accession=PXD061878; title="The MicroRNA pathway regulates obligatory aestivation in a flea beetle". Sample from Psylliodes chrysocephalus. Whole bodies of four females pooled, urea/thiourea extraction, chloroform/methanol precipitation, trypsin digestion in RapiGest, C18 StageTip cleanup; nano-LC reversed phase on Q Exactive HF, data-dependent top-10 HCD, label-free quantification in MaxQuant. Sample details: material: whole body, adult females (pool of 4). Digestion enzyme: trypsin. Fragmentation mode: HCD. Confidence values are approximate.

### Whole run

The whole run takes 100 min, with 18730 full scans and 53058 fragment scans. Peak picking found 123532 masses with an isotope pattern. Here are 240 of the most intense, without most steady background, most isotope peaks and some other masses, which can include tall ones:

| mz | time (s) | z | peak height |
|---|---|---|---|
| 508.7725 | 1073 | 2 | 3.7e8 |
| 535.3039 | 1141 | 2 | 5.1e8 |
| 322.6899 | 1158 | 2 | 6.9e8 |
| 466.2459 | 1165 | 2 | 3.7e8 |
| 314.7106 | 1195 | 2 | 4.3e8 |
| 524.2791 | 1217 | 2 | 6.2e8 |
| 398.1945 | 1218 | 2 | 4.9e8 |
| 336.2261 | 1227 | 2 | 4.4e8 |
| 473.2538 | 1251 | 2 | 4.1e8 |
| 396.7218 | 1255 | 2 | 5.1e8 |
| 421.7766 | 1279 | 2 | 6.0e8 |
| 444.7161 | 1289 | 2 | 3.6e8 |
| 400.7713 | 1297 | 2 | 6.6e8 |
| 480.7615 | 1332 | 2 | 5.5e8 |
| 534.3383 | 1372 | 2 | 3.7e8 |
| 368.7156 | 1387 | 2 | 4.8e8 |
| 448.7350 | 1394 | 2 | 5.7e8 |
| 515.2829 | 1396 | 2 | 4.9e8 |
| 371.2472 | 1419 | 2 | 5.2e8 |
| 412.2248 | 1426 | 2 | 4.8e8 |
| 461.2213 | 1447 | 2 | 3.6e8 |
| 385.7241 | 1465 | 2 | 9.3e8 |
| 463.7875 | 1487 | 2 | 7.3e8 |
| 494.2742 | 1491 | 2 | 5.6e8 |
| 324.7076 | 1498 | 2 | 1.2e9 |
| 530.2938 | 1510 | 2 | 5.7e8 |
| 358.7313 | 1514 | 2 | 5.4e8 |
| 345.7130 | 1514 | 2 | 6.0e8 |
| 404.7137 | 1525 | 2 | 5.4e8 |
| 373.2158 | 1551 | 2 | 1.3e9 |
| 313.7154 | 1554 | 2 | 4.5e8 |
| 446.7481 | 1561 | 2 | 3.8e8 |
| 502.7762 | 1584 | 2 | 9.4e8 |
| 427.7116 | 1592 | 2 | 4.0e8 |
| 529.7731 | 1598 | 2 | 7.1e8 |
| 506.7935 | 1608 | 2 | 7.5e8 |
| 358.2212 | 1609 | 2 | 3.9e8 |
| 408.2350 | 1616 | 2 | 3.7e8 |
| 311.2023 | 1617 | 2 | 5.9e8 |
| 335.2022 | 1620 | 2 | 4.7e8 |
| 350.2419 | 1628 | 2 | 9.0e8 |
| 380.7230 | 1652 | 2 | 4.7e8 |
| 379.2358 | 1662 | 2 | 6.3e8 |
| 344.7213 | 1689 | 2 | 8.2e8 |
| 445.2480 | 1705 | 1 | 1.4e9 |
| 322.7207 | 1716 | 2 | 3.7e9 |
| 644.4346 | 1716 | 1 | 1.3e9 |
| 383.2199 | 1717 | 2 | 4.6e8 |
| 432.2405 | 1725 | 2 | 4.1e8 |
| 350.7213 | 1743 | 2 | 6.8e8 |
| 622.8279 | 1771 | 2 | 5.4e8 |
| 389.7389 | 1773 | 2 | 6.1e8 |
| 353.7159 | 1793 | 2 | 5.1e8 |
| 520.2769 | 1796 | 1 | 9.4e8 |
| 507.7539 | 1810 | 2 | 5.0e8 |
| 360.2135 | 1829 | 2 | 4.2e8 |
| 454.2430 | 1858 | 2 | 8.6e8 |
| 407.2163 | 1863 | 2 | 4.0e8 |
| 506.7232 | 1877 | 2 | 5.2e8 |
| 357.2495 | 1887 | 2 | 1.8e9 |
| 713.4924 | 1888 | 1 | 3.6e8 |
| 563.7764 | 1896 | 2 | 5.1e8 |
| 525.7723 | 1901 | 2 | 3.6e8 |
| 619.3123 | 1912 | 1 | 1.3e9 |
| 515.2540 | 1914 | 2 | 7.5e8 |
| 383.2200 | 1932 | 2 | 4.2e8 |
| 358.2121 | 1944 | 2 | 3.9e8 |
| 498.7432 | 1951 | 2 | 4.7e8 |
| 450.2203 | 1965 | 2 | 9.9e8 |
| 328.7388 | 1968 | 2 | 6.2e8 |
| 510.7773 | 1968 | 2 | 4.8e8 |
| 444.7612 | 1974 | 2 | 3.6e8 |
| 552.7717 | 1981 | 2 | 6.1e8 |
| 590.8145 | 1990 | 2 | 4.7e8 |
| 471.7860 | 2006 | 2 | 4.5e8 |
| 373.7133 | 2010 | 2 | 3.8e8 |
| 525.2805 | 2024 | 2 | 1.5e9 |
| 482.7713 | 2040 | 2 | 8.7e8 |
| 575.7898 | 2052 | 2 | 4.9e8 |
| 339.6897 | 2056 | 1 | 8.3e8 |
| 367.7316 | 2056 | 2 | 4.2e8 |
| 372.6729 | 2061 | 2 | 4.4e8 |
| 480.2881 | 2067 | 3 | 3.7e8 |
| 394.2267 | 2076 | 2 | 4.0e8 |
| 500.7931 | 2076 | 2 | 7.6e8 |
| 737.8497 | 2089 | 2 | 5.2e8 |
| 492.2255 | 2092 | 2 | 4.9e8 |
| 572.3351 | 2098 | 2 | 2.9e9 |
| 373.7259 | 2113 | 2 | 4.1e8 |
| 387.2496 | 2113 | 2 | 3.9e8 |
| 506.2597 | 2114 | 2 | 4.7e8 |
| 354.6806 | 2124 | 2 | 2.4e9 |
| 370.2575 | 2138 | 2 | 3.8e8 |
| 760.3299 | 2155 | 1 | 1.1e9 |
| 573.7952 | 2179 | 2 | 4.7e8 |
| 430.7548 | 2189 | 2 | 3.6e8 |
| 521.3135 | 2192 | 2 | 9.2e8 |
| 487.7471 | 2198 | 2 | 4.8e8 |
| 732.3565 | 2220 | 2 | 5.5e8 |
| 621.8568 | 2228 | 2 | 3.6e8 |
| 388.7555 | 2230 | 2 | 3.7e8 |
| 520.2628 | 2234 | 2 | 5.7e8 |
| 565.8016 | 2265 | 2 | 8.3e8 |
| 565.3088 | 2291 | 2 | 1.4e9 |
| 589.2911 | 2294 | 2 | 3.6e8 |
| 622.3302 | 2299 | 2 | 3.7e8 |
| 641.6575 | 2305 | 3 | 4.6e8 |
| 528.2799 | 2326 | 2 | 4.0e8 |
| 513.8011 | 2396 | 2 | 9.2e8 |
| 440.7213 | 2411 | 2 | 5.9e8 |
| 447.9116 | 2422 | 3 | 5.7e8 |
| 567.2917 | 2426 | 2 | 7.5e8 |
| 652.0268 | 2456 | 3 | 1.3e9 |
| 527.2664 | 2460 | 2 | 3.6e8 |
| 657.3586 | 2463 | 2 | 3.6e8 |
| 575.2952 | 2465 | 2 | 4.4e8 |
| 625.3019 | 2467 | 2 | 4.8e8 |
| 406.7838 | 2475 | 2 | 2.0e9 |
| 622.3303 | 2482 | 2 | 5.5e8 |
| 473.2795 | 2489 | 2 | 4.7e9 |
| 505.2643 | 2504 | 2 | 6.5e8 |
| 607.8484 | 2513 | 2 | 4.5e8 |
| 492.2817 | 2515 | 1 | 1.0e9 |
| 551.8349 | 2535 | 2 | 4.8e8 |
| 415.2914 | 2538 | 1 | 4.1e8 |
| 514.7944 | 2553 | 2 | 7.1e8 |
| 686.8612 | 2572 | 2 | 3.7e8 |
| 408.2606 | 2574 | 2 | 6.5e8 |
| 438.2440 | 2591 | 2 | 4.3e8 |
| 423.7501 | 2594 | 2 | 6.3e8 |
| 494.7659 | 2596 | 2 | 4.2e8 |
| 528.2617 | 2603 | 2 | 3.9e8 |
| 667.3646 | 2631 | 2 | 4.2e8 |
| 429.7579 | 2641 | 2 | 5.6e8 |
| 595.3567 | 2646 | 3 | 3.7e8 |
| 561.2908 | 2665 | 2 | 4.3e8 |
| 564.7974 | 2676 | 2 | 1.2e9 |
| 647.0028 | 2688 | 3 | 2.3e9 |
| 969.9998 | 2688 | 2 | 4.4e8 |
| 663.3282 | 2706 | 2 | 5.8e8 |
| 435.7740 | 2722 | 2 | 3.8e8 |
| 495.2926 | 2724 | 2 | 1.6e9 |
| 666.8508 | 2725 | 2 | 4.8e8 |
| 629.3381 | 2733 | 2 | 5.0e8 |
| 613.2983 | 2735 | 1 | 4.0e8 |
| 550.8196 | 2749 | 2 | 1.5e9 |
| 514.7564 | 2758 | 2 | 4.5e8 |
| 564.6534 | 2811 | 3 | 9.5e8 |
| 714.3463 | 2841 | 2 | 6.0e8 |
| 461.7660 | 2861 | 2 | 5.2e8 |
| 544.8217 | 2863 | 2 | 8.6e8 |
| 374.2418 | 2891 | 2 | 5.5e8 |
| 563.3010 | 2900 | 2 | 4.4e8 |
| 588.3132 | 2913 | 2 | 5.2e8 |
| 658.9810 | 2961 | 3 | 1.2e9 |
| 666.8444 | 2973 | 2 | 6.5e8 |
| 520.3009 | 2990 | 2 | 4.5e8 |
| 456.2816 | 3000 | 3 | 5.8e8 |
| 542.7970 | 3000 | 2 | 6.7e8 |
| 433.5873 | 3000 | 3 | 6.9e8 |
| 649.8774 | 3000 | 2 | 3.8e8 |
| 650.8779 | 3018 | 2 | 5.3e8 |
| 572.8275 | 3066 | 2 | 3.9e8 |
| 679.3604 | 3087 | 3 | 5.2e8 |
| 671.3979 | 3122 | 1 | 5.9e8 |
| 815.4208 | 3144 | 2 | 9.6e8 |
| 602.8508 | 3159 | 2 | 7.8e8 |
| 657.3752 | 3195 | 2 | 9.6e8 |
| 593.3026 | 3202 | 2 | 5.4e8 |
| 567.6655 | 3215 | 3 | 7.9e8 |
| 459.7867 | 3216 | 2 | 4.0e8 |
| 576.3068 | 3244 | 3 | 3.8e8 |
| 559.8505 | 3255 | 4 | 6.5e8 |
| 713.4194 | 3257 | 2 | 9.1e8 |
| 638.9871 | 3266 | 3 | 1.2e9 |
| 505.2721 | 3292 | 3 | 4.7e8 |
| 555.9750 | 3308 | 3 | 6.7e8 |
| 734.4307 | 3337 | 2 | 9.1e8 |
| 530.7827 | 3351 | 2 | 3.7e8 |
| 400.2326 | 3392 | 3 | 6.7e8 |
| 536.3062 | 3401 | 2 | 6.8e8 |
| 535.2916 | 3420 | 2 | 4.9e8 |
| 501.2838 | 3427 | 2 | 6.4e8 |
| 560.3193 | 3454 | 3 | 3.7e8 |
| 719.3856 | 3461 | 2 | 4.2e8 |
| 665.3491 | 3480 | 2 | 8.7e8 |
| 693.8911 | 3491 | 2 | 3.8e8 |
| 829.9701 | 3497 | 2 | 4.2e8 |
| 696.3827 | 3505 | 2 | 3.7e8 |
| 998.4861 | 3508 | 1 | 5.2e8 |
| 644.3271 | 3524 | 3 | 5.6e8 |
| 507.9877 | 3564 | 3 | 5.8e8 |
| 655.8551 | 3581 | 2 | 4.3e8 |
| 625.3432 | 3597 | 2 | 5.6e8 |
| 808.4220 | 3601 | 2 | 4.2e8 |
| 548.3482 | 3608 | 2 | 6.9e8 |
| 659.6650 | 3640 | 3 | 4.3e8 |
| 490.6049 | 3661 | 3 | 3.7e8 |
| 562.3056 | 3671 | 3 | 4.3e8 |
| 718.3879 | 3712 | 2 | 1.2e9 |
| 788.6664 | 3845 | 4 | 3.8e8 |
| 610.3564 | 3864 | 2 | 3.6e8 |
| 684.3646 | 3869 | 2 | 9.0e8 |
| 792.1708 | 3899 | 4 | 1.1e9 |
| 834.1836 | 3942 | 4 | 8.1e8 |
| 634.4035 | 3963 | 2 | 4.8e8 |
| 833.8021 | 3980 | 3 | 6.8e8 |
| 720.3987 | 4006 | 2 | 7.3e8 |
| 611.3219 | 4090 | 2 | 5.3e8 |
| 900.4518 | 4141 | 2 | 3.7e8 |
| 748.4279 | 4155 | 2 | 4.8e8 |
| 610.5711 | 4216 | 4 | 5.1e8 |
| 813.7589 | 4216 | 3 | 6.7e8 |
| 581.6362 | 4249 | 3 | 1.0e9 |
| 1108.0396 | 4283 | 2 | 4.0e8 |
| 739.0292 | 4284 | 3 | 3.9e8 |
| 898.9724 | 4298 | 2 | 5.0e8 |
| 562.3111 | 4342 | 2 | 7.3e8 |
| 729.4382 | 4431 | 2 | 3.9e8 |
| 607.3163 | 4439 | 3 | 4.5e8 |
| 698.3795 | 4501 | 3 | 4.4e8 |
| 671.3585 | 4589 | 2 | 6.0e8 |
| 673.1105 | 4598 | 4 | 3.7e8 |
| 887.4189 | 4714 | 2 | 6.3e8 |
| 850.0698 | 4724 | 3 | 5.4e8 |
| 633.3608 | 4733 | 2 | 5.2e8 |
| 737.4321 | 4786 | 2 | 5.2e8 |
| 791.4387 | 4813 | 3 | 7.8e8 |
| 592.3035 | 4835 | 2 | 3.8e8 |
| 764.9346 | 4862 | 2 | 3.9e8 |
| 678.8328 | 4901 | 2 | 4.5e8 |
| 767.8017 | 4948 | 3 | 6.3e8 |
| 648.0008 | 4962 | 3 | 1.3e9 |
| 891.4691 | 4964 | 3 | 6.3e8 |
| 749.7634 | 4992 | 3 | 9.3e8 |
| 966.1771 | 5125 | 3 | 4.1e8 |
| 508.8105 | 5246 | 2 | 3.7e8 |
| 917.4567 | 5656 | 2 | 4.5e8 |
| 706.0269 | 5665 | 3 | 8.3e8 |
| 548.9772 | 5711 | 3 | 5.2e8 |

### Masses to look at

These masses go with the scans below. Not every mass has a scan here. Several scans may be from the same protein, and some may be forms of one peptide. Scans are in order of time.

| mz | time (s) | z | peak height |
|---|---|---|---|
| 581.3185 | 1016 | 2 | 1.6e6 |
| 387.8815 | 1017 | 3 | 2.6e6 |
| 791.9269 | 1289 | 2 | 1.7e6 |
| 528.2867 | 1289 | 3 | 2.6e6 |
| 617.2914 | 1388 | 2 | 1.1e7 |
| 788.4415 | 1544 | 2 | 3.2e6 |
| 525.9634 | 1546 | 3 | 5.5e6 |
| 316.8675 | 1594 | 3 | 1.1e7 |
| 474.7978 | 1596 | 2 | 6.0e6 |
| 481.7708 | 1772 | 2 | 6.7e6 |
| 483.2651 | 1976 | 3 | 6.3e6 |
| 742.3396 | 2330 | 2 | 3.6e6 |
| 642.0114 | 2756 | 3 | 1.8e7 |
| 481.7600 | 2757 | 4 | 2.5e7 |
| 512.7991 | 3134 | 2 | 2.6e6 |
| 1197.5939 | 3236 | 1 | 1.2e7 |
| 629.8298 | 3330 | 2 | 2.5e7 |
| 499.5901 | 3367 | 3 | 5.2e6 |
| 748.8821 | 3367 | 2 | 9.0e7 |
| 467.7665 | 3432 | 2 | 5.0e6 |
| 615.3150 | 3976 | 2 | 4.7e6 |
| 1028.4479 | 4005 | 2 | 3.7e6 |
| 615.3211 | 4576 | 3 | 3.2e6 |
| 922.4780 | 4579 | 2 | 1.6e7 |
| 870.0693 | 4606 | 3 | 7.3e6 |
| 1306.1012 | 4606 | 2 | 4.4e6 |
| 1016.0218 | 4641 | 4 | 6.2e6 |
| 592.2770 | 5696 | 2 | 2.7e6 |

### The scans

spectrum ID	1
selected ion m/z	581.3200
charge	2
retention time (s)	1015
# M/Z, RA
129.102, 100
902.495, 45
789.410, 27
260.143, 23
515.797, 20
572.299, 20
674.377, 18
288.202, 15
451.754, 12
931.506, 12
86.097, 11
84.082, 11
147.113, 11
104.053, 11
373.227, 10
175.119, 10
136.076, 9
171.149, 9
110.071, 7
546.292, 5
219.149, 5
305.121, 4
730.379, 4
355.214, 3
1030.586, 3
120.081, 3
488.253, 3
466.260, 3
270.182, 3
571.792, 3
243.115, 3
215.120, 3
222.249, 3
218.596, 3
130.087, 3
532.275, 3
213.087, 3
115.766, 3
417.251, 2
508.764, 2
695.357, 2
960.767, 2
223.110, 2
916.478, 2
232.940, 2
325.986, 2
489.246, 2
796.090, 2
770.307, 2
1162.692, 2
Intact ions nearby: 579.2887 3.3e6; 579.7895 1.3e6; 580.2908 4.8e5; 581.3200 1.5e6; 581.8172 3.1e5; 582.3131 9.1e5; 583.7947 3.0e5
First choice: MKIDKEELR, probability 99%
From: Peptide-methionine (R)-S-oxide reductase (PSYICH_LOCUS863, A0A9P0CBJ6)
Interpreted peaks:
K-NH3 immonium 84.082
L/I immonium 86.097
M immonium 104.053
y1 175.119
b2-NH3 243.115
b2 260.143
y2 288.202
b3-H2O 355.214
b3 373.227
y3 417.251
y7^2 451.754
b4 488.253
y8^2 515.797
y4 546.292
y5 674.377
y6 789.410
y7 902.495
y8 1030.586

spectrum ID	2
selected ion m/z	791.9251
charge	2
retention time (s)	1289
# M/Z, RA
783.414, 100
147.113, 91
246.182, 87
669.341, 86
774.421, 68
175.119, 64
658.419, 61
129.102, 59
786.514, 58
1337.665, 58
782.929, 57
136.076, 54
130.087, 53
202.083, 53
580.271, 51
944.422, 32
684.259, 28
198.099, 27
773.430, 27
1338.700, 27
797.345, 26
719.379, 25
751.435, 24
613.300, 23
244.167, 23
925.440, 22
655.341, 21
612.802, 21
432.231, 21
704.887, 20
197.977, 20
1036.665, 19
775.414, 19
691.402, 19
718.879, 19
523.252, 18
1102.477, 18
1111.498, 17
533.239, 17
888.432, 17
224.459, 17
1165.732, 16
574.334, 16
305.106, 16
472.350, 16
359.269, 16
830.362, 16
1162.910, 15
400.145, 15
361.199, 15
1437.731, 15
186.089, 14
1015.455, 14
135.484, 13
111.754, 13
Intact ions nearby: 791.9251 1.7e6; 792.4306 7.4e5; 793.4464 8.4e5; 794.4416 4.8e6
First choice: NSSEEHLKGELLVK, probability 99%
From: Acyl-CoA synthetase family member 3, mitochondrial (PSYICH_LOCUS14897, A0A9P0GLV9)
Interpreted peaks:
y1-H2O 129.102
y1-NH3 130.087
y1 147.113
b2 202.083
y2 246.182
y3 359.269
b4-H2O 400.145
y4 472.350
b11^2 612.802
b11^2 M+1 613.300
y6 658.419
b12^2 669.341
b6 684.259
b13^2 718.879
b13^2 M+1 719.379
p-H2O^2 782.929
p-NH3^2 783.414
y7 786.514
b7 797.345
b8 925.440
y9 1036.665
b10 1111.498
b12 1337.665

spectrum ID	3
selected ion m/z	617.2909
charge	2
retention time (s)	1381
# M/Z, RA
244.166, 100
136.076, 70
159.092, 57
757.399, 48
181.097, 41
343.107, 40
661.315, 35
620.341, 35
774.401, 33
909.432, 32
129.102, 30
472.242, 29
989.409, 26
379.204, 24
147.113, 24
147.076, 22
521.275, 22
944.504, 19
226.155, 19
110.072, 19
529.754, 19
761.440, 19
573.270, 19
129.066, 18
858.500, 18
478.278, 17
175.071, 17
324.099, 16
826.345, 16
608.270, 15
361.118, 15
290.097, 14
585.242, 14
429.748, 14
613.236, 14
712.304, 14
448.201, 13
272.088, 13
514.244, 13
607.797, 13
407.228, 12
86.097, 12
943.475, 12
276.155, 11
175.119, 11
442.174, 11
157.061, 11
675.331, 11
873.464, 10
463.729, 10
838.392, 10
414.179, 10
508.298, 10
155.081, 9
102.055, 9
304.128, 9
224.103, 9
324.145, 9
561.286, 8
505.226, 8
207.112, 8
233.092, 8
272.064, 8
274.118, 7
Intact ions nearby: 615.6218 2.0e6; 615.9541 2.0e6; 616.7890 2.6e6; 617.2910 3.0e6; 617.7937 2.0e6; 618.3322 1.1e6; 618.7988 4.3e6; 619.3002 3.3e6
First choice: EC[+57.0215]AVLGVNDEK, probability 98%
From: Acyl-CoA synthetase family member 3, mitochondrial (PSYICH_LOCUS14897, A0A9P0GLV9)
Interpreted peaks:
L/I immonium 86.097
a1 102.055
y1-H2O 129.102
y1 147.113
y2 276.155
b3-H2O 343.107
b3 361.118
b4-H2O 442.174
y4 505.226
b5 573.270
y6 661.315
y7 774.401
y8 873.464
y9 944.504
Probably mixed in: SSDWHVNYPK (2+, m/z 616.79): b2 175.071, y2 244.166, b3 290.097, y3 407.228, y4 521.275, b5 613.236, y5 620.341, b6 712.304, y6 757.399, b7 826.345, y7 943.475, b8 989.409

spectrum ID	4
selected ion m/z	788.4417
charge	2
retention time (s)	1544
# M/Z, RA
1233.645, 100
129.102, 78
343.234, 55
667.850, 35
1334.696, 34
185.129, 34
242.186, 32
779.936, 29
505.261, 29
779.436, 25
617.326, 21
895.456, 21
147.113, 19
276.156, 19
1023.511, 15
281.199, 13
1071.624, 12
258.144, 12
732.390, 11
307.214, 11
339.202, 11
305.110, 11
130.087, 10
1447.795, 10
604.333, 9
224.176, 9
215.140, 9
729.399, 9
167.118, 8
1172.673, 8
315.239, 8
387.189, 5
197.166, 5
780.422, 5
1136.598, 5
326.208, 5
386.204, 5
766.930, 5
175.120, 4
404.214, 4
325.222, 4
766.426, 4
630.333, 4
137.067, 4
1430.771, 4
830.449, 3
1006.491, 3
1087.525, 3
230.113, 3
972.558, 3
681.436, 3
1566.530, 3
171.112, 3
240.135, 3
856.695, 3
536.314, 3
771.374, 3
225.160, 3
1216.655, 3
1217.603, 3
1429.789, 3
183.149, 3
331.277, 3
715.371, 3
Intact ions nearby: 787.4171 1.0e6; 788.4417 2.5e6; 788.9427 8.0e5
First choice: KLTPLQYQVTQEK, probability 99%
From: Peptide-methionine (R)-S-oxide reductase (PSYICH_LOCUS863, A0A9P0CBJ6)
Interpreted peaks:
y1-H2O 129.102
y1-NH3 130.087
y1 147.113
LT internal 215.140
b2-H2O 224.176
b2-NH3 225.160
TQ internal 230.113
b2 242.186
y2-H2O 258.144
y2 276.156
a3 315.239
b3-H2O 325.222
b3-NH3 326.208
PLQ internal 339.202
b3 343.234
y3-H2O 386.204
y3-NH3 387.189
y3 404.214
y4 505.261
b9^2 536.314
y5 604.333
y10^2 617.326
y11^2 667.850
b6 681.436
y6-NH3 715.371
PLQYQV internal 729.399
y6 732.390
p-H2O^2 779.436
p-NH3^2 779.936
y7 895.456
b8 972.558
y8-NH3 1006.491
y8 1023.511
b9 1071.624
y9 1136.598
b10 1172.673
y10 1233.645
y11 1334.696
b12 1429.789
y12-NH3 1430.771
y12 1447.795

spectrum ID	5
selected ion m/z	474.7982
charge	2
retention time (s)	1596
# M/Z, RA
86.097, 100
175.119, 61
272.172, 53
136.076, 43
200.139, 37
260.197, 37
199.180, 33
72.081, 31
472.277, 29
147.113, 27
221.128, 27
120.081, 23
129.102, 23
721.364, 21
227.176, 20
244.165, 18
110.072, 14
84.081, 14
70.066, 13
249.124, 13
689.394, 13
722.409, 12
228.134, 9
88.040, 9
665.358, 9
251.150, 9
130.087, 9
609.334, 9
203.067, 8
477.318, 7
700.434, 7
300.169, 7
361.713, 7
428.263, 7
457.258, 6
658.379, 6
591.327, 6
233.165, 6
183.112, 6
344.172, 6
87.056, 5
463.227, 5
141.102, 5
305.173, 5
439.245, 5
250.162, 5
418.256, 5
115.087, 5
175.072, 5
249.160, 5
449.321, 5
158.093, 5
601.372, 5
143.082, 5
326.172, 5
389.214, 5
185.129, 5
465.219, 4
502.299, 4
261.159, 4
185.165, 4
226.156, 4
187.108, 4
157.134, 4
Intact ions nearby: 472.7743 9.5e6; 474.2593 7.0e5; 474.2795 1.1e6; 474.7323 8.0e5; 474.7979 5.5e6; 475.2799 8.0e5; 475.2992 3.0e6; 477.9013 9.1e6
First choice: LLLHPDIK, probability 99%
From: Acyl-CoA synthetase family member 3, mitochondrial (PSYICH_LOCUS14897, A0A9P0GLV9)
Interpreted peaks:
P immonium 70.066
K-NH3 immonium 84.081
L/I immonium 86.097
D immonium 88.040
H immonium 110.072
y1-H2O 129.102
y1-NH3 130.087
y1 147.113
a2 199.180
b2 227.176
y2 260.197
y5^2 305.173
PDI internal 326.172
y6^2 361.713
y7^2 418.256
a4 449.321
LHPD internal 463.227
y4 472.277
b4 477.318
y5-H2O 591.327
y5 609.334
b6 689.394

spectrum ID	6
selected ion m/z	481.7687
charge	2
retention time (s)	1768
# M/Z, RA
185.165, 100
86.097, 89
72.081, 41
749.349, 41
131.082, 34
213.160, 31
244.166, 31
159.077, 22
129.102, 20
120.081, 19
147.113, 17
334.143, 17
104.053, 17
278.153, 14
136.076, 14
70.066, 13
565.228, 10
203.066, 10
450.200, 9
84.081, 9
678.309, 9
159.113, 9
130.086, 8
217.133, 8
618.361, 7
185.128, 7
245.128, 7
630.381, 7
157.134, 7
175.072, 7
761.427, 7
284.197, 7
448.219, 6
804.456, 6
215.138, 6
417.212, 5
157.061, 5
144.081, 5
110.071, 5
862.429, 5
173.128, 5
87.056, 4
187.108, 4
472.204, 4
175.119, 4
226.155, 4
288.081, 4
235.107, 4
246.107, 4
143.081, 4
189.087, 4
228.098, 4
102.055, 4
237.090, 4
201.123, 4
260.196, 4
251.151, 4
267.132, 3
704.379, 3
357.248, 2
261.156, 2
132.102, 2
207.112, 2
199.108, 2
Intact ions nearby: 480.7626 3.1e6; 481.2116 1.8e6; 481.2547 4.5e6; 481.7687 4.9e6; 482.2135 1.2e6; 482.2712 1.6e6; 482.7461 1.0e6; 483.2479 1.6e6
First choice: SASVNFIPK, probability 99%
From: Peptide-methionine (R)-S-oxide reductase (PSYICH_LOCUS863, A0A9P0CBJ6)
Interpreted peaks:
P immonium 70.066
V immonium 72.081
K-NH3 immonium 84.081
L/I immonium 86.097
N immonium 87.056
F immonium 120.081
y1-H2O 129.102
y1-NH3 130.086
a2 131.082
y1 147.113
b2 159.077
y2-H2O 226.155
b3-H2O 228.098
y2 244.166
b3 246.107
y3 357.248
SVNF internal 448.219
y5 618.361
y7 804.456

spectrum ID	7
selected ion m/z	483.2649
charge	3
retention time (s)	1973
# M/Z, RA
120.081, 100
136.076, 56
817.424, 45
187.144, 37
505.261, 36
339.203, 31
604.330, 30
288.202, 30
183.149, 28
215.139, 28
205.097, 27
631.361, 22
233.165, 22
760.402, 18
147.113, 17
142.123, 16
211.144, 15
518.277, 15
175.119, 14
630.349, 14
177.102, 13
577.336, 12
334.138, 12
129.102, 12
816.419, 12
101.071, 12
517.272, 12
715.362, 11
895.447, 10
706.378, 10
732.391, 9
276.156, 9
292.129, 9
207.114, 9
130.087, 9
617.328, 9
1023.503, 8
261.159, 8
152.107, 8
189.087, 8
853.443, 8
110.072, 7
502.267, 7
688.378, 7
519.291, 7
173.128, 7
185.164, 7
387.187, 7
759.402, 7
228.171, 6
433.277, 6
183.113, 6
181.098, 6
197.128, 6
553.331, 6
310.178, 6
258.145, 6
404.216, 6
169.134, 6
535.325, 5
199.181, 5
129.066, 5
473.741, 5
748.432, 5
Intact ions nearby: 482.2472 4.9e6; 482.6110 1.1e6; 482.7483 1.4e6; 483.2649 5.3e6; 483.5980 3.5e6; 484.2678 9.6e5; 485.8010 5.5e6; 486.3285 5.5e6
Compared with scan 4, this peptide measures about 128.10 Da lighter. Recurring here: that scan's y2, y3, y4, y5, y6, y7, y8 and y10^2. Moved by the same mass: scan 4's b3 to 215.139 (b2 here), b6 to 553.331 (b5 here).
First choice: LTPLQYQVTQEK, probability 99%
From: Peptide-methionine (R)-S-oxide reductase (PSYICH_LOCUS863, A0A9P0CBJ6)
Interpreted peaks:
Q immonium 101.071
y1-H2O 129.102
y1-NH3 130.087
Y immonium 136.076
y1 147.113
a2 187.144
b2-H2O 197.128
b2 215.139
y2-H2O 258.145
y2 276.156
PLQ internal 339.203
y3-NH3 387.187
y3 404.216
PLQY internal 502.267
y4 505.261
b5-H2O 535.325
b5 553.331
y5 604.330
y10^2 617.328
y6-NH3 715.362
y6 732.391
y7 895.447
y8 1023.503

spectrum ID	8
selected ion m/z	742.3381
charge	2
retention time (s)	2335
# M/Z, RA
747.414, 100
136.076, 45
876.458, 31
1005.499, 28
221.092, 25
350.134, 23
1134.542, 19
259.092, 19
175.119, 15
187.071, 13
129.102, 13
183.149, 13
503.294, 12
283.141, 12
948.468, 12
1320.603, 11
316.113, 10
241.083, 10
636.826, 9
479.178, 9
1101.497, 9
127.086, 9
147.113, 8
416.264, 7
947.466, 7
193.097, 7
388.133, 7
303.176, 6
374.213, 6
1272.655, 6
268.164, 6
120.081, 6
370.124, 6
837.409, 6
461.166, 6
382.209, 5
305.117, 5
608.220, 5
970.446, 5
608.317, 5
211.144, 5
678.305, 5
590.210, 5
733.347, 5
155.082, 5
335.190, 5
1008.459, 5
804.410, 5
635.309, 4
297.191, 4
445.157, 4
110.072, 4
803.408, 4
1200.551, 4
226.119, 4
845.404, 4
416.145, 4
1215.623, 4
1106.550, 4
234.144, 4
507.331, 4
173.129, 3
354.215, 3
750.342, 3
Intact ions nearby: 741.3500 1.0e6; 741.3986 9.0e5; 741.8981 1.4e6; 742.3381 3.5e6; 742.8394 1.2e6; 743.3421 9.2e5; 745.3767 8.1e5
First choice: YGEEEEPFSLQR, probability 99%
From: Chitin-binding type-2 domain-containing protein (PSYICH_LOCUS15614, A0A9P0DFL4)
Interpreted peaks:
F immonium 120.081
Y immonium 136.076
y1 175.119
GE internal 187.071
a2 193.097
b2 221.092
EE-H2O internal 241.083
EE internal 259.092
y2 303.176
GEE internal 316.113
b3 350.134
EEE-H2O internal 370.124
y6^2 374.213
EEE internal 388.133
y3 416.264
GEEE internal 445.157
b4-H2O 461.166
b4 479.178
y4 503.294
b5-H2O 590.210
b5 608.220
y6 747.414
y7 876.458
y8 1005.499
y9 1134.542
y11 1320.603

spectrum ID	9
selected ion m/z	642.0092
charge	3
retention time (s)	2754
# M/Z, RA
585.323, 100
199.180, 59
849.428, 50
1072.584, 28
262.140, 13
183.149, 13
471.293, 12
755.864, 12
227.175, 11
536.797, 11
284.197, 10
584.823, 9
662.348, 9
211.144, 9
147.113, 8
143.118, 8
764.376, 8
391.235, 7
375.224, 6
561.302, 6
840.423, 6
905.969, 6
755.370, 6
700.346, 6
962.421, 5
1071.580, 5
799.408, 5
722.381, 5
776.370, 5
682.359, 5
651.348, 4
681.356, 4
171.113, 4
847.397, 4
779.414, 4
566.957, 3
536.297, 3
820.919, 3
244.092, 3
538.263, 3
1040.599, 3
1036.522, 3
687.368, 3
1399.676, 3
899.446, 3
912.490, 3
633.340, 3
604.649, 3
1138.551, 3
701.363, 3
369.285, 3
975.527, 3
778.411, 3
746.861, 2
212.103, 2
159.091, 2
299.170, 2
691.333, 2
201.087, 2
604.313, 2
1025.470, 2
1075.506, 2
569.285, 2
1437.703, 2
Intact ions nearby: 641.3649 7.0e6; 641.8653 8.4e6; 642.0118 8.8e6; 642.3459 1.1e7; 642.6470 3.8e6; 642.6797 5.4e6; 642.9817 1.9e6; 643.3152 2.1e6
First choice: LIGLQDEDKLHTWIDK, probability 99%
From: Thioredoxin domain-containing protein (PSYICH_LOCUS1583, A0A9P0G7Z7)
Interpreted peaks:
IG-CO internal 143.118
y1 147.113
W immonium 159.091
IG internal 171.113
a2 199.180
b2 227.175
QD internal 244.092
y2 262.140
b3 284.197
GLQ internal 299.170
y3 375.224
y4 561.302
y15^3 604.313
y15^3 M+1 604.649
y5 662.348
b12^2 682.359
y11^2 700.346
y12-H2O^2 755.370
y12-NH3^2 755.864
y12^2 764.376
y6 799.408
y13^2 820.919
y14-H2O^2 840.423
y14^2 849.428
y15^2 905.969
y7 912.490
y11 1399.676

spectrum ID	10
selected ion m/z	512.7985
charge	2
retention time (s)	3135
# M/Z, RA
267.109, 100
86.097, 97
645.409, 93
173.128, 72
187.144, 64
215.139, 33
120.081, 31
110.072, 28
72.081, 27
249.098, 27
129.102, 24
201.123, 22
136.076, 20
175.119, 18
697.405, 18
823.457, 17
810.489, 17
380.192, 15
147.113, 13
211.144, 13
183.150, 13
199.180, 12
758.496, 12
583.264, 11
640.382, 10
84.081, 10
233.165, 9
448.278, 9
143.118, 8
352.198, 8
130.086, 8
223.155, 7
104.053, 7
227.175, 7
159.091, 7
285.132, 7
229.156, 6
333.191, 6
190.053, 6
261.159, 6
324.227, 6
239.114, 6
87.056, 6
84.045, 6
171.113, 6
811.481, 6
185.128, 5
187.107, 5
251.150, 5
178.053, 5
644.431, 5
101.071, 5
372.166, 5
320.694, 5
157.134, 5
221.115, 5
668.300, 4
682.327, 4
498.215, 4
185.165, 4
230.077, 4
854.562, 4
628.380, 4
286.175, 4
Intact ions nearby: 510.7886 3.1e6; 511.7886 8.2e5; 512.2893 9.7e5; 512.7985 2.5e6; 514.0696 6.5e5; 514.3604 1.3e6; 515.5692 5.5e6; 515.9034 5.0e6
First choice: [+42.0106]-SHIPIIFR, probability 85%
From: SHSP domain-containing protein (PSYICH_LOCUS3275, A0A9P0CI71)
Interpreted peaks:
L/I immonium 86.097
H immonium 110.072
F immonium 120.081
y1 175.119
IP-CO internal 183.150
II-CO internal 199.180
IP internal 211.144
HI-CO internal 223.155
II internal 227.175
IF-CO internal 233.165
a2 239.114
b2-H2O 249.098
HI internal 251.150
IF internal 261.159
b2 267.109
IPI internal 324.227
a3 352.198
b3 380.192
y7^2 448.278
y5-NH3 628.380
y5 645.409
y6 758.496

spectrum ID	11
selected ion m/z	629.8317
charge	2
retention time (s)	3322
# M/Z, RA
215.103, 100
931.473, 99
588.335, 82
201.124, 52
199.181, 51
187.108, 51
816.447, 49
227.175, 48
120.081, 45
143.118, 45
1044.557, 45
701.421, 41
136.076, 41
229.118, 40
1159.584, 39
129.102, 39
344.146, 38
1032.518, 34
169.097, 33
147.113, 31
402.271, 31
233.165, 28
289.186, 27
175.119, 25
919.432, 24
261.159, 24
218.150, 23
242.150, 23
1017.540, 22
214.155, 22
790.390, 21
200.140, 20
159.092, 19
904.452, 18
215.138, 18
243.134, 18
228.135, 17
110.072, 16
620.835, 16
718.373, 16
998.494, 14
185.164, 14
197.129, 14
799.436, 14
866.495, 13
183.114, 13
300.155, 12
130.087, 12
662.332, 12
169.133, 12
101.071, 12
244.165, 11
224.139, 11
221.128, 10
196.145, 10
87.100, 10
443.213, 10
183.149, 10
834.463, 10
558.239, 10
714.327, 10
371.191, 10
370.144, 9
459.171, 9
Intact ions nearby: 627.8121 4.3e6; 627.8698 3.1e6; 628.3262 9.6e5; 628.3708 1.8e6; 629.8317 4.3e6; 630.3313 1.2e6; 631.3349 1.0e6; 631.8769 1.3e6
First choice: VDIDDLGELAAK, probability 99%
From: Thioredoxin domain-containing protein (PSYICH_LOCUS1583, A0A9P0G7Z7)
Interpreted peaks:
y1-H2O 129.102
y1-NH3 130.087
y1 147.113
a2 187.108
y2-H2O 200.140
y2-NH3 201.124
b2 215.103
EL-CO internal 215.138
y2 218.150
DI internal 229.118
EL internal 243.134
y3 289.186
LGE internal 300.155
DID internal 344.146
GELA internal 371.191
y4 402.271
b4 443.213
DIDD internal 459.171
b5 558.239
y6 588.335
y7 701.421
y8 816.447
y9 931.473
y10 1044.557
y11 1159.584
Probably mixed in: ILLEQLENMR (2+, m/z 629.84): y1 175.119, b2 227.175, y5 662.332, y6 790.390, y7 919.432, y8 1032.518

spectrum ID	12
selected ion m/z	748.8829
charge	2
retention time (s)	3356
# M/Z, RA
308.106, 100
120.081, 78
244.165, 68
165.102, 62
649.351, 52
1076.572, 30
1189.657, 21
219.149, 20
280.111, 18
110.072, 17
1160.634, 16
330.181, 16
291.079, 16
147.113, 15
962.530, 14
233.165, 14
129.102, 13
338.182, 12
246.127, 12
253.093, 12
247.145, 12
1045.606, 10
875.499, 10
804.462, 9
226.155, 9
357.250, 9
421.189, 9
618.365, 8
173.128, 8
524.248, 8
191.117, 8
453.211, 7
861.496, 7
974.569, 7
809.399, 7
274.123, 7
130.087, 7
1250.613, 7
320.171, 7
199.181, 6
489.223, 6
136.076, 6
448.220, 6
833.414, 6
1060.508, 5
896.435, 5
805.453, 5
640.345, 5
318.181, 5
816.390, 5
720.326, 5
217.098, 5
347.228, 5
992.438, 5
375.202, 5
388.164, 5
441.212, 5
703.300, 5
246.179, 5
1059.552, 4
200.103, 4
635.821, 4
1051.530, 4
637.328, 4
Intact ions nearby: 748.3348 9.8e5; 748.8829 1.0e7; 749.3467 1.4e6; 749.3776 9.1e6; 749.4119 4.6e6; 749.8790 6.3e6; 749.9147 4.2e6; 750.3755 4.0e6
Compared with scan 6, this peptide measures about 534.23 Da heavier. Shared peaks include that scan's y1, y2, y3, y5 and y7.
First choice: FC[+57.0215]INSASVNFIPK, probability 99%
From: Peptide-methionine (R)-S-oxide reductase (PSYICH_LOCUS863, A0A9P0CBJ6)
Interpreted peaks:
F immonium 120.081
y1-H2O 129.102
y1-NH3 130.087
y1 147.113
y2-H2O 226.155
y2 244.165
C[+57.0215]I-CO internal 246.127
C[+57.0215]I internal 274.123
a2 280.111
b2 308.106
y3 357.250
NFI internal 375.202
C[+57.0215]IN internal 388.164
b3 421.189
SVNF internal 448.220
y5 618.365
y7 804.462
y8 875.499
y9 962.530
y10-NH3 1059.552
y10 1076.572
y11 1189.657

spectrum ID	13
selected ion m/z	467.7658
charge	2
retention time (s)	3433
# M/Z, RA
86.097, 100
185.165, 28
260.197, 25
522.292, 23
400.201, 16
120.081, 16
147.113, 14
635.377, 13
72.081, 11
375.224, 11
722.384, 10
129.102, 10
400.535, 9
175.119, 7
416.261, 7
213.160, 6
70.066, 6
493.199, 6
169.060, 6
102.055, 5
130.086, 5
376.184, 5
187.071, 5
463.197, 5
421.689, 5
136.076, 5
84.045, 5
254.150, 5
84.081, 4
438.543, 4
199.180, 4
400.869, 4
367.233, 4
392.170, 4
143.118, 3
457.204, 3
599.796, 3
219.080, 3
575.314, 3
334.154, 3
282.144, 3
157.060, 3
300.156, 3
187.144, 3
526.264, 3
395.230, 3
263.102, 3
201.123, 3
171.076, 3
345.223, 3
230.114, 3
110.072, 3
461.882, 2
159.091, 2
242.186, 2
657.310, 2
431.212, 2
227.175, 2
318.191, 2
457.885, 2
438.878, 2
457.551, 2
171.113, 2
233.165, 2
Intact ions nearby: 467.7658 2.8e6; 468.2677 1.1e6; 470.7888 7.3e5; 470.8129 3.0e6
First choice: EGLLFDLK, probability 99%
From: SURF1-like protein (PSYICH_LOCUS8923, A0A9P0CSB8)
Interpreted peaks:
E-H2O immonium 84.045
K-NH3 immonium 84.081
L/I immonium 86.097
a1 102.055
F immonium 120.081
y1-H2O 129.102
y1-NH3 130.086
GL-CO internal 143.118
y1 147.113
b2-H2O 169.060
GL internal 171.113
b2 187.071
LL-CO internal 199.180
LL internal 227.175
y2-H2O 242.186
y2 260.197
FD internal 263.102
b3-H2O 282.144
b3 300.156
y5^2 318.191
y3 375.224
LFD internal 376.184
b4-H2O 395.230
y4 522.292
y5 635.377

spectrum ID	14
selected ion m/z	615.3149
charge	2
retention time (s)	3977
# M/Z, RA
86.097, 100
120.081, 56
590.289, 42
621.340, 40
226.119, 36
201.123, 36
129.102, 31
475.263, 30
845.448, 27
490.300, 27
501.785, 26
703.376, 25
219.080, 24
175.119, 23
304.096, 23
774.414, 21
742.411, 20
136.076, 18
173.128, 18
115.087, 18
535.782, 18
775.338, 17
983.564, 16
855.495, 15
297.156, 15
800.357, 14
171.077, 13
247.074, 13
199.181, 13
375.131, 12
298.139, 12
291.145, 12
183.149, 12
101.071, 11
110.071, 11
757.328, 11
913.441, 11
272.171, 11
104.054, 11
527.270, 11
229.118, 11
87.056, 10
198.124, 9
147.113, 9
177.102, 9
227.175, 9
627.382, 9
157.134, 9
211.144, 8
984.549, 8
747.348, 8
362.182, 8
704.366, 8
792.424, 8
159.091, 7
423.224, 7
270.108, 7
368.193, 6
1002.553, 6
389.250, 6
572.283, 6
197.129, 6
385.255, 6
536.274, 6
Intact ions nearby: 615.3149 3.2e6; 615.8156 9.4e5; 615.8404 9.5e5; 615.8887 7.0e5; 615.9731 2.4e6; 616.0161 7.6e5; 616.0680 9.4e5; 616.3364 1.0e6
First choice: DMGAIDEILPR, probability 99%
From: Uncharacterized protein (PSYICH_LOCUS1435, A0A9P0G1Y5)
Interpreted peaks:
L/I immonium 86.097
M immonium 104.054
y1 175.119
a2 219.080
b2 247.074
y2 272.171
b3 304.096
b4 375.131
y3 385.255
y5 627.382
y6 742.411
y7 855.495
y9 983.564

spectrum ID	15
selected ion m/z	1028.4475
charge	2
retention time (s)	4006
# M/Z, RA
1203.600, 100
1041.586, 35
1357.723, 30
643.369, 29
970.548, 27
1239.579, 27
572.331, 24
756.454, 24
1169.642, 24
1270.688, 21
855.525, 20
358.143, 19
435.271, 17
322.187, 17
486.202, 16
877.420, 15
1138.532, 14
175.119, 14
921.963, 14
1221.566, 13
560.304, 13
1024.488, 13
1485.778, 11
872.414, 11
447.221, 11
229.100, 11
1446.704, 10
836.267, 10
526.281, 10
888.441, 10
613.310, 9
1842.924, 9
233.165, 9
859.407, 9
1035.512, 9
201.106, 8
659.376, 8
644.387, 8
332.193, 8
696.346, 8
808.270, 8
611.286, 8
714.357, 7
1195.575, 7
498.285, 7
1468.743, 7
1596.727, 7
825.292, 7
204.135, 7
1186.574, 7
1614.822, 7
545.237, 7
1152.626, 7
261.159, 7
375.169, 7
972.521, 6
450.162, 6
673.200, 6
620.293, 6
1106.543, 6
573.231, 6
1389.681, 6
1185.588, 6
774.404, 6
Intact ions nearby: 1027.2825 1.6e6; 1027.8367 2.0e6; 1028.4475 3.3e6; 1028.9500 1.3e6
First choice: YDNGC[+57.0215]GWPAFNDVLDQGK, probability 99%
From: Peptide-methionine (R)-S-oxide reductase (PSYICH_LOCUS863, A0A9P0CBJ6)
Interpreted peaks:
y2 204.135
y3 332.193
y4 447.221
b4 450.162
PAFND internal 545.237
y5 560.304
y6 659.376
y7 774.404
b7-NH3 836.267
y8 888.441
y9 1035.512
y10 1106.543
y11-H2O 1185.588
y11-NH3 1186.574
y11 1203.600
y12 1389.681
y13 1446.704

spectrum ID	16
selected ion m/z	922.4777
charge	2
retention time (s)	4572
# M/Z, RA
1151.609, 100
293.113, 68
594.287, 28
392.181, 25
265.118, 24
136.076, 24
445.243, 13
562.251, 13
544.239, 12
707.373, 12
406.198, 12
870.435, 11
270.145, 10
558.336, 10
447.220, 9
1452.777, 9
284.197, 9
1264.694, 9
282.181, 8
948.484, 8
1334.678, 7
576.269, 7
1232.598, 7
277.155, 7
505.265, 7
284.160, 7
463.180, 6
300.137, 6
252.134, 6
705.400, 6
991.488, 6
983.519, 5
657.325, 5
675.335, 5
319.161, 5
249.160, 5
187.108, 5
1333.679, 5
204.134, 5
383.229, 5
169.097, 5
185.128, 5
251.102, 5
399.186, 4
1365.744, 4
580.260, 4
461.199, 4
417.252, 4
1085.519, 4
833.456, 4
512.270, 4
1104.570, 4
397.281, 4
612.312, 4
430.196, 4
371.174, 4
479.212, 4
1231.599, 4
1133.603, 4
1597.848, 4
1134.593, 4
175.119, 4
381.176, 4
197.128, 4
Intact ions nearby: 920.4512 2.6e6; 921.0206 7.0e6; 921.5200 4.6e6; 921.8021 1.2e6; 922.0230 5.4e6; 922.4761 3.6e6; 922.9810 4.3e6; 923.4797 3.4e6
First choice: YEVSTIPALYIFQDGK, probability 99%
From: Thioredoxin domain-containing protein (PSYICH_LOCUS1583, A0A9P0G7Z7)
Interpreted peaks:
Y immonium 136.076
PA internal 169.097
AL internal 185.128
y2-NH3 187.108
y2 204.134
LY-CO internal 249.160
a2 265.118
LY internal 277.155
IPA internal 282.181
b2 293.113
y3 319.161
TIPA internal 383.229
b3 392.181
y4-NH3 430.196
PALY internal 445.243
y4 447.220
b4-H2O 461.199
b4 479.212
b5-H2O 562.251
b5 580.260
y5 594.287
b6-H2O 675.335
PALYIF internal 705.400
y6 707.373
y7 870.435
y8 983.519
y10-H2O 1133.603
y10 1151.609
y11 1264.694
y12 1365.744
y13 1452.777

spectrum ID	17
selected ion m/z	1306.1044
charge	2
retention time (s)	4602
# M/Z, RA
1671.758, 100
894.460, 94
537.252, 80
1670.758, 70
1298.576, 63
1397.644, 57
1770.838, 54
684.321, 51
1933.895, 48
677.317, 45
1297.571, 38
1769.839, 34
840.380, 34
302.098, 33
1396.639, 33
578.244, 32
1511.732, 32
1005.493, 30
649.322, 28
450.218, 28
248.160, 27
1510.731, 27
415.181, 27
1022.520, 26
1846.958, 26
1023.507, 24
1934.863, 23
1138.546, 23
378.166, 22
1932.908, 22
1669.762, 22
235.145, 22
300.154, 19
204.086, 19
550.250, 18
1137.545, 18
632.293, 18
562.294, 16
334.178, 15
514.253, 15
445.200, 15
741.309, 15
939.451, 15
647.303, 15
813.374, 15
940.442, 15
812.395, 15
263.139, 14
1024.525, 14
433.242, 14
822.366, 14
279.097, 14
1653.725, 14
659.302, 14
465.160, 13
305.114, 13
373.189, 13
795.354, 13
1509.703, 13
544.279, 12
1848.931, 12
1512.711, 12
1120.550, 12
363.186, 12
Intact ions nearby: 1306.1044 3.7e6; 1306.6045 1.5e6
First choice: VYDEGLYVC[+57.0215]IVC[+57.0215]DQPLFSSDTK picked at isotope +3, probability 99%
From: Peptide-methionine (R)-S-oxide reductase (PSYICH_LOCUS863, A0A9P0CBJ6)
Interpreted peaks:
a2 235.145
y2 248.160
b2 263.139
EGL internal 300.154
DEG internal 302.098
GLY internal 334.178
y3 363.186
VC[+57.0215]I internal 373.189
b3 378.166
DEGL internal 415.181
GLYV internal 433.242
y4 450.218
YDEG internal 465.160
y5 537.252
PLFSSD internal 647.303
a6 649.322
b6-H2O 659.302
b6 677.317
y6 684.321
b7-H2O 822.366
b7 840.380
y8 894.460
b8 939.451
y9-NH3 1005.493
y9 1022.520
y10 1137.545
y10 M+1 1138.546
y11 1297.571
y11 M+1 1298.576
y12 1396.639
y12 M+1 1397.644
y13 1509.703
y14 1669.762
y14 M+1 1670.758
y14 M+2 1671.758

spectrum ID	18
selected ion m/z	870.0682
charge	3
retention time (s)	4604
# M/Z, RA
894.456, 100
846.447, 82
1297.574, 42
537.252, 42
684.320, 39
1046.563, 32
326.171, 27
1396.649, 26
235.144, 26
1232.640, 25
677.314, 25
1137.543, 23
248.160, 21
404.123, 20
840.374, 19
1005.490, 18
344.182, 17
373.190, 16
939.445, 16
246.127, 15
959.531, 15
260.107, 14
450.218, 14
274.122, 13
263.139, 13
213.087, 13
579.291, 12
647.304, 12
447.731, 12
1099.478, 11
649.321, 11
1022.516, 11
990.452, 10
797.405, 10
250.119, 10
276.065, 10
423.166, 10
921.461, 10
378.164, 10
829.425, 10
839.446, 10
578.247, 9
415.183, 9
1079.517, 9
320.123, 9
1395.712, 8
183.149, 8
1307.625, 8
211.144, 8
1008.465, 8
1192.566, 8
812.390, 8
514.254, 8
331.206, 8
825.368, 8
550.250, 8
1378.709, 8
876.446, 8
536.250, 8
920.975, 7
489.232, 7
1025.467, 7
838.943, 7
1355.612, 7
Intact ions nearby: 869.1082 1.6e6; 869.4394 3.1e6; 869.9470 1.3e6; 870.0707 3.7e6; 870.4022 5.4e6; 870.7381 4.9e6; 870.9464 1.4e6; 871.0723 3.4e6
First choice: VYDEGLYVC[+57.0215]IVC[+57.0215]DQPLFSSDTK, probability 99%
From: Peptide-methionine (R)-S-oxide reductase (PSYICH_LOCUS863, A0A9P0CBJ6)
Interpreted peaks:
PL-CO internal 183.149
PL internal 211.144
a2 235.144
C[+57.0215]I-CO internal 246.127
y2 248.160
VC[+57.0215] internal 260.107
b2 263.139
C[+57.0215]I internal 274.122
C[+57.0215]D internal 276.065
VC[+57.0215]I internal 373.190
b3 378.164
C[+57.0215]DQ internal 404.123
DEGL internal 415.183
YVC[+57.0215] internal 423.166
y8^2 447.731
y4 450.218
LYVC[+57.0215] internal 536.250
y5 537.252
PLFSSD internal 647.304
a6 649.321
b6 677.314
y6 684.320
y7 797.405
b7 840.374
y8-H2O 876.446
y8 894.456
b8 939.445
y9-NH3 1005.490
y9 1022.516
b9 1099.478
y10 1137.543
y11 1297.574
y12 1396.649

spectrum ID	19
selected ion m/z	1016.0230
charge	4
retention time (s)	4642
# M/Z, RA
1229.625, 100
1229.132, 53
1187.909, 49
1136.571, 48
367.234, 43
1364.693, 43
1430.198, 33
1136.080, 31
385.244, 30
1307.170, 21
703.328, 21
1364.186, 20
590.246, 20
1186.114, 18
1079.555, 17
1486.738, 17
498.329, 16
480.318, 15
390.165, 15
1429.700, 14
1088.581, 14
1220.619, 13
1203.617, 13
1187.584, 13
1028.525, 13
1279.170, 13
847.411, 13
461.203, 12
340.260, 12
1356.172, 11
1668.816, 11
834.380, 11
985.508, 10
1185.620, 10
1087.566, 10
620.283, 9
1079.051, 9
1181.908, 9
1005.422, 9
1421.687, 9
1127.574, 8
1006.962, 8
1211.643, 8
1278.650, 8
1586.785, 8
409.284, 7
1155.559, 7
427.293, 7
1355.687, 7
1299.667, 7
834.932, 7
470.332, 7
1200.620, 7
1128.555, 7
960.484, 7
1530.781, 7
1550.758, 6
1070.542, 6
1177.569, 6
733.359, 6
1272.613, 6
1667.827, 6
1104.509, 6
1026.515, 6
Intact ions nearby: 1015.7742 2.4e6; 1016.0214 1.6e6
First choice: LLISAPEYAELMNGVSVNTSSTLHVLDDKLNLNC[+57.0215]AQK picked at isotope +3, probability 50%; LLISAPEYAELMN[+0.9840]GVSVNTSSTLHVLDDKLNLNC[+57.0215]AQK picked at isotope +2, probability 50%
Deamidation and a 13C precursor both add about 1 Da.
From: Acyl-CoA synthetase family member 3, mitochondrial (PSYICH_LOCUS14897, A0A9P0GLV9)
Interpreted peaks (first sequence):
b3 340.260
LISA internal 385.244
PEY internal 390.165
b4-H2O 409.284
b4 427.293
APEY internal 461.203
a5 470.332
b5-H2O 480.318
b5 498.329
PEYAE internal 590.246
y5 620.283
PEYAEL internal 703.328
y6 733.359
y7 847.411
y8 960.484
y18^2 1028.525
y19-NH3^2 1070.542
y19^2 1079.051
y19^2 M+1 1079.555
b10 1087.566
y9 1088.581
y20-NH3^2 1127.574
y20^2 1136.080
y21^2 1185.620
y21^2 M+1 1186.114
y32^3 1187.584
y32^3 M+1 1187.909
y10 1203.617
y22-NH3^2 1220.619
y22^2 1229.132
y22^2 M+1 1229.625
y23^2 1278.650
y24^2 1307.170
y25-NH3^2 1355.687
y25^2 1364.186
y25^2 M+1 1364.693
y26^2 1429.700
y26^2 M+1 1430.198
y13 1530.781
y28^2 1550.758
y14 1667.827

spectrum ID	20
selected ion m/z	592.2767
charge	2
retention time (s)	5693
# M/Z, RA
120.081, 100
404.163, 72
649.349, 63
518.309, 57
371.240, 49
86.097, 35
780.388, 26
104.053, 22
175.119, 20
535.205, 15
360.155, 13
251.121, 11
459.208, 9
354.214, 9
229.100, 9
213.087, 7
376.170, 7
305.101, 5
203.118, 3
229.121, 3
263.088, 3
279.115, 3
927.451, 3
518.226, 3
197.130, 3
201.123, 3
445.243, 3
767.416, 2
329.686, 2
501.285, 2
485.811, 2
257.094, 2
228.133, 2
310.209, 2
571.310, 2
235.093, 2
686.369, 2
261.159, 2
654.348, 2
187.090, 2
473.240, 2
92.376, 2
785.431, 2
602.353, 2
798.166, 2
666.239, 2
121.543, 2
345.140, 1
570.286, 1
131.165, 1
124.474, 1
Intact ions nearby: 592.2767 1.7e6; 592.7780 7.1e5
First choice: C[+39.9949]LFMMFPVR, probability 75%
From: Cell surface glycoprotein 1 (PSYICH_LOCUS10863, A0A9P0D6J1), if the peptide is right
Interpreted peaks:
L/I immonium 86.097
M immonium 104.053
F immonium 120.081
y1 175.119
PV internal 197.130
a2 229.100
MM-CO internal 235.093
FM-CO internal 251.121
b2 257.094
LF internal 261.159
MM internal 263.088
FM internal 279.115
y3-NH3 354.214
y3 371.240
a3 376.170
b3 404.163
y4-NH3 501.285
y4 518.309
b4 535.205
y5 649.349
b5 666.239
y6 780.388
y7 927.451

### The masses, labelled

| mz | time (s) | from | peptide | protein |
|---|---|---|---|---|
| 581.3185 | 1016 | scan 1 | MKIDKEELR | Peptide-methionine (R)-S-oxide reductase (A0A9P0CBJ6) |
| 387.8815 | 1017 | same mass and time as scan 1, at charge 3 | MKIDKEELR | Peptide-methionine (R)-S-oxide reductase (A0A9P0CBJ6) |
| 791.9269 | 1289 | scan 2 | NSSEEHLKGELLVK | Acyl-CoA synthetase family member 3, mitochondrial (A0A9P0GLV9) |
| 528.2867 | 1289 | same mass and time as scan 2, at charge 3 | NSSEEHLKGELLVK | Acyl-CoA synthetase family member 3, mitochondrial (A0A9P0GLV9) |
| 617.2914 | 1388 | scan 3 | EC[+57.0215]AVLGVNDEK | Acyl-CoA synthetase family member 3, mitochondrial (A0A9P0GLV9) |
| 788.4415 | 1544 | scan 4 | KLTPLQYQVTQEK | Peptide-methionine (R)-S-oxide reductase (A0A9P0CBJ6) |
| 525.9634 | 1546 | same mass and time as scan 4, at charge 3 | KLTPLQYQVTQEK | Peptide-methionine (R)-S-oxide reductase (A0A9P0CBJ6) |
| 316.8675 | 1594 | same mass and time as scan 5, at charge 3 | LLLHPDIK | Acyl-CoA synthetase family member 3, mitochondrial (A0A9P0GLV9) |
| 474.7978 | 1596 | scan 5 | LLLHPDIK | Acyl-CoA synthetase family member 3, mitochondrial (A0A9P0GLV9) |
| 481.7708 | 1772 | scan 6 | SASVNFIPK | Peptide-methionine (R)-S-oxide reductase (A0A9P0CBJ6) |
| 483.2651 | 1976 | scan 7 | LTPLQYQVTQEK | Peptide-methionine (R)-S-oxide reductase (A0A9P0CBJ6) |
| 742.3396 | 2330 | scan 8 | YGEEEEPFSLQR | Chitin-binding type-2 domain-containing protein (A0A9P0DFL4) |
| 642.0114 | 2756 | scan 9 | LIGLQDEDKLHTWIDK | Thioredoxin domain-containing protein (A0A9P0G7Z7) |
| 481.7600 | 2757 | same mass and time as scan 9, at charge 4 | LIGLQDEDKLHTWIDK | Thioredoxin domain-containing protein (A0A9P0G7Z7) |
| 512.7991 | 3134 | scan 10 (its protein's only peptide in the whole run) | [+42.0106]-SHIPIIFR | SHSP domain-containing protein (A0A9P0CI71) (rests on one peptide) |
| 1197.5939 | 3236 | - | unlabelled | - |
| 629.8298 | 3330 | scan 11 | VDIDDLGELAAK | Thioredoxin domain-containing protein (A0A9P0G7Z7) |
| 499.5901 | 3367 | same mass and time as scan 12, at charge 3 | FC[+57.0215]INSASVNFIPK | Peptide-methionine (R)-S-oxide reductase (A0A9P0CBJ6) |
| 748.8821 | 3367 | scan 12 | FC[+57.0215]INSASVNFIPK | Peptide-methionine (R)-S-oxide reductase (A0A9P0CBJ6) |
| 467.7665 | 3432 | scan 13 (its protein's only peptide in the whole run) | EGLLFDLK | SURF1-like protein (A0A9P0CSB8) (rests on one peptide) |
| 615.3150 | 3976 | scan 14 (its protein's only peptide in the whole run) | DMGAIDEILPR | Uncharacterized protein (A0A9P0G1Y5) (rests on one peptide) |
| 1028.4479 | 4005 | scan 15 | YDNGC[+57.0215]GWPAFNDVLDQGK | Peptide-methionine (R)-S-oxide reductase (A0A9P0CBJ6) |
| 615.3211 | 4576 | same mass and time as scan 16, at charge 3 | YEVSTIPALYIFQDGK | Thioredoxin domain-containing protein (A0A9P0G7Z7) |
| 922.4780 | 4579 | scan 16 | YEVSTIPALYIFQDGK | Thioredoxin domain-containing protein (A0A9P0G7Z7) |
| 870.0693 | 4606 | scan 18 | VYDEGLYVC[+57.0215]IVC[+57.0215]DQPLFSSDTK | Peptide-methionine (R)-S-oxide reductase (A0A9P0CBJ6) |
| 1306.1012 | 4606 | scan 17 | VYDEGLYVC[+57.0215]IVC[+57.0215]DQPLFSSDTK picked at isotope +3 | Peptide-methionine (R)-S-oxide reductase (A0A9P0CBJ6) |
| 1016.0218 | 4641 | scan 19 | LLISAPEYAELMNGVSVNTSSTLHVLDDKLNLNC[+57.0215]AQK picked at isotope +3 (uncertain) | Acyl-CoA synthetase family member 3, mitochondrial (A0A9P0GLV9) |
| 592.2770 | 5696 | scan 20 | C[+39.9949]LFMMFPVR (uncertain) | Cell surface glycoprotein 1 (A0A9P0D6J1), if the peptide is right |

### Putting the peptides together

- Scans 1, 4, 6, 7, 12, 15, 17 and 18: 7 peptides of Peptide-methionine (R)-S-oxide reductase (PSYICH_LOCUS863, A0A9P0CBJ6). These scans cover residues 5-13, 15-27, 40-79 and 125-137 of its 138 residues.
- Scans 2, 3, 5 and 19: 4 peptides of Acyl-CoA synthetase family member 3, mitochondrial (PSYICH_LOCUS14897, A0A9P0GLV9). These scans cover residues 133-169, 416-429 and 496-514 of its 577 residues.
- Scans 9, 11 and 16: 3 peptides of Thioredoxin domain-containing protein (PSYICH_LOCUS1583, A0A9P0G7Z7). These scans cover residues 85-112 and 117-132 of its 136 residues.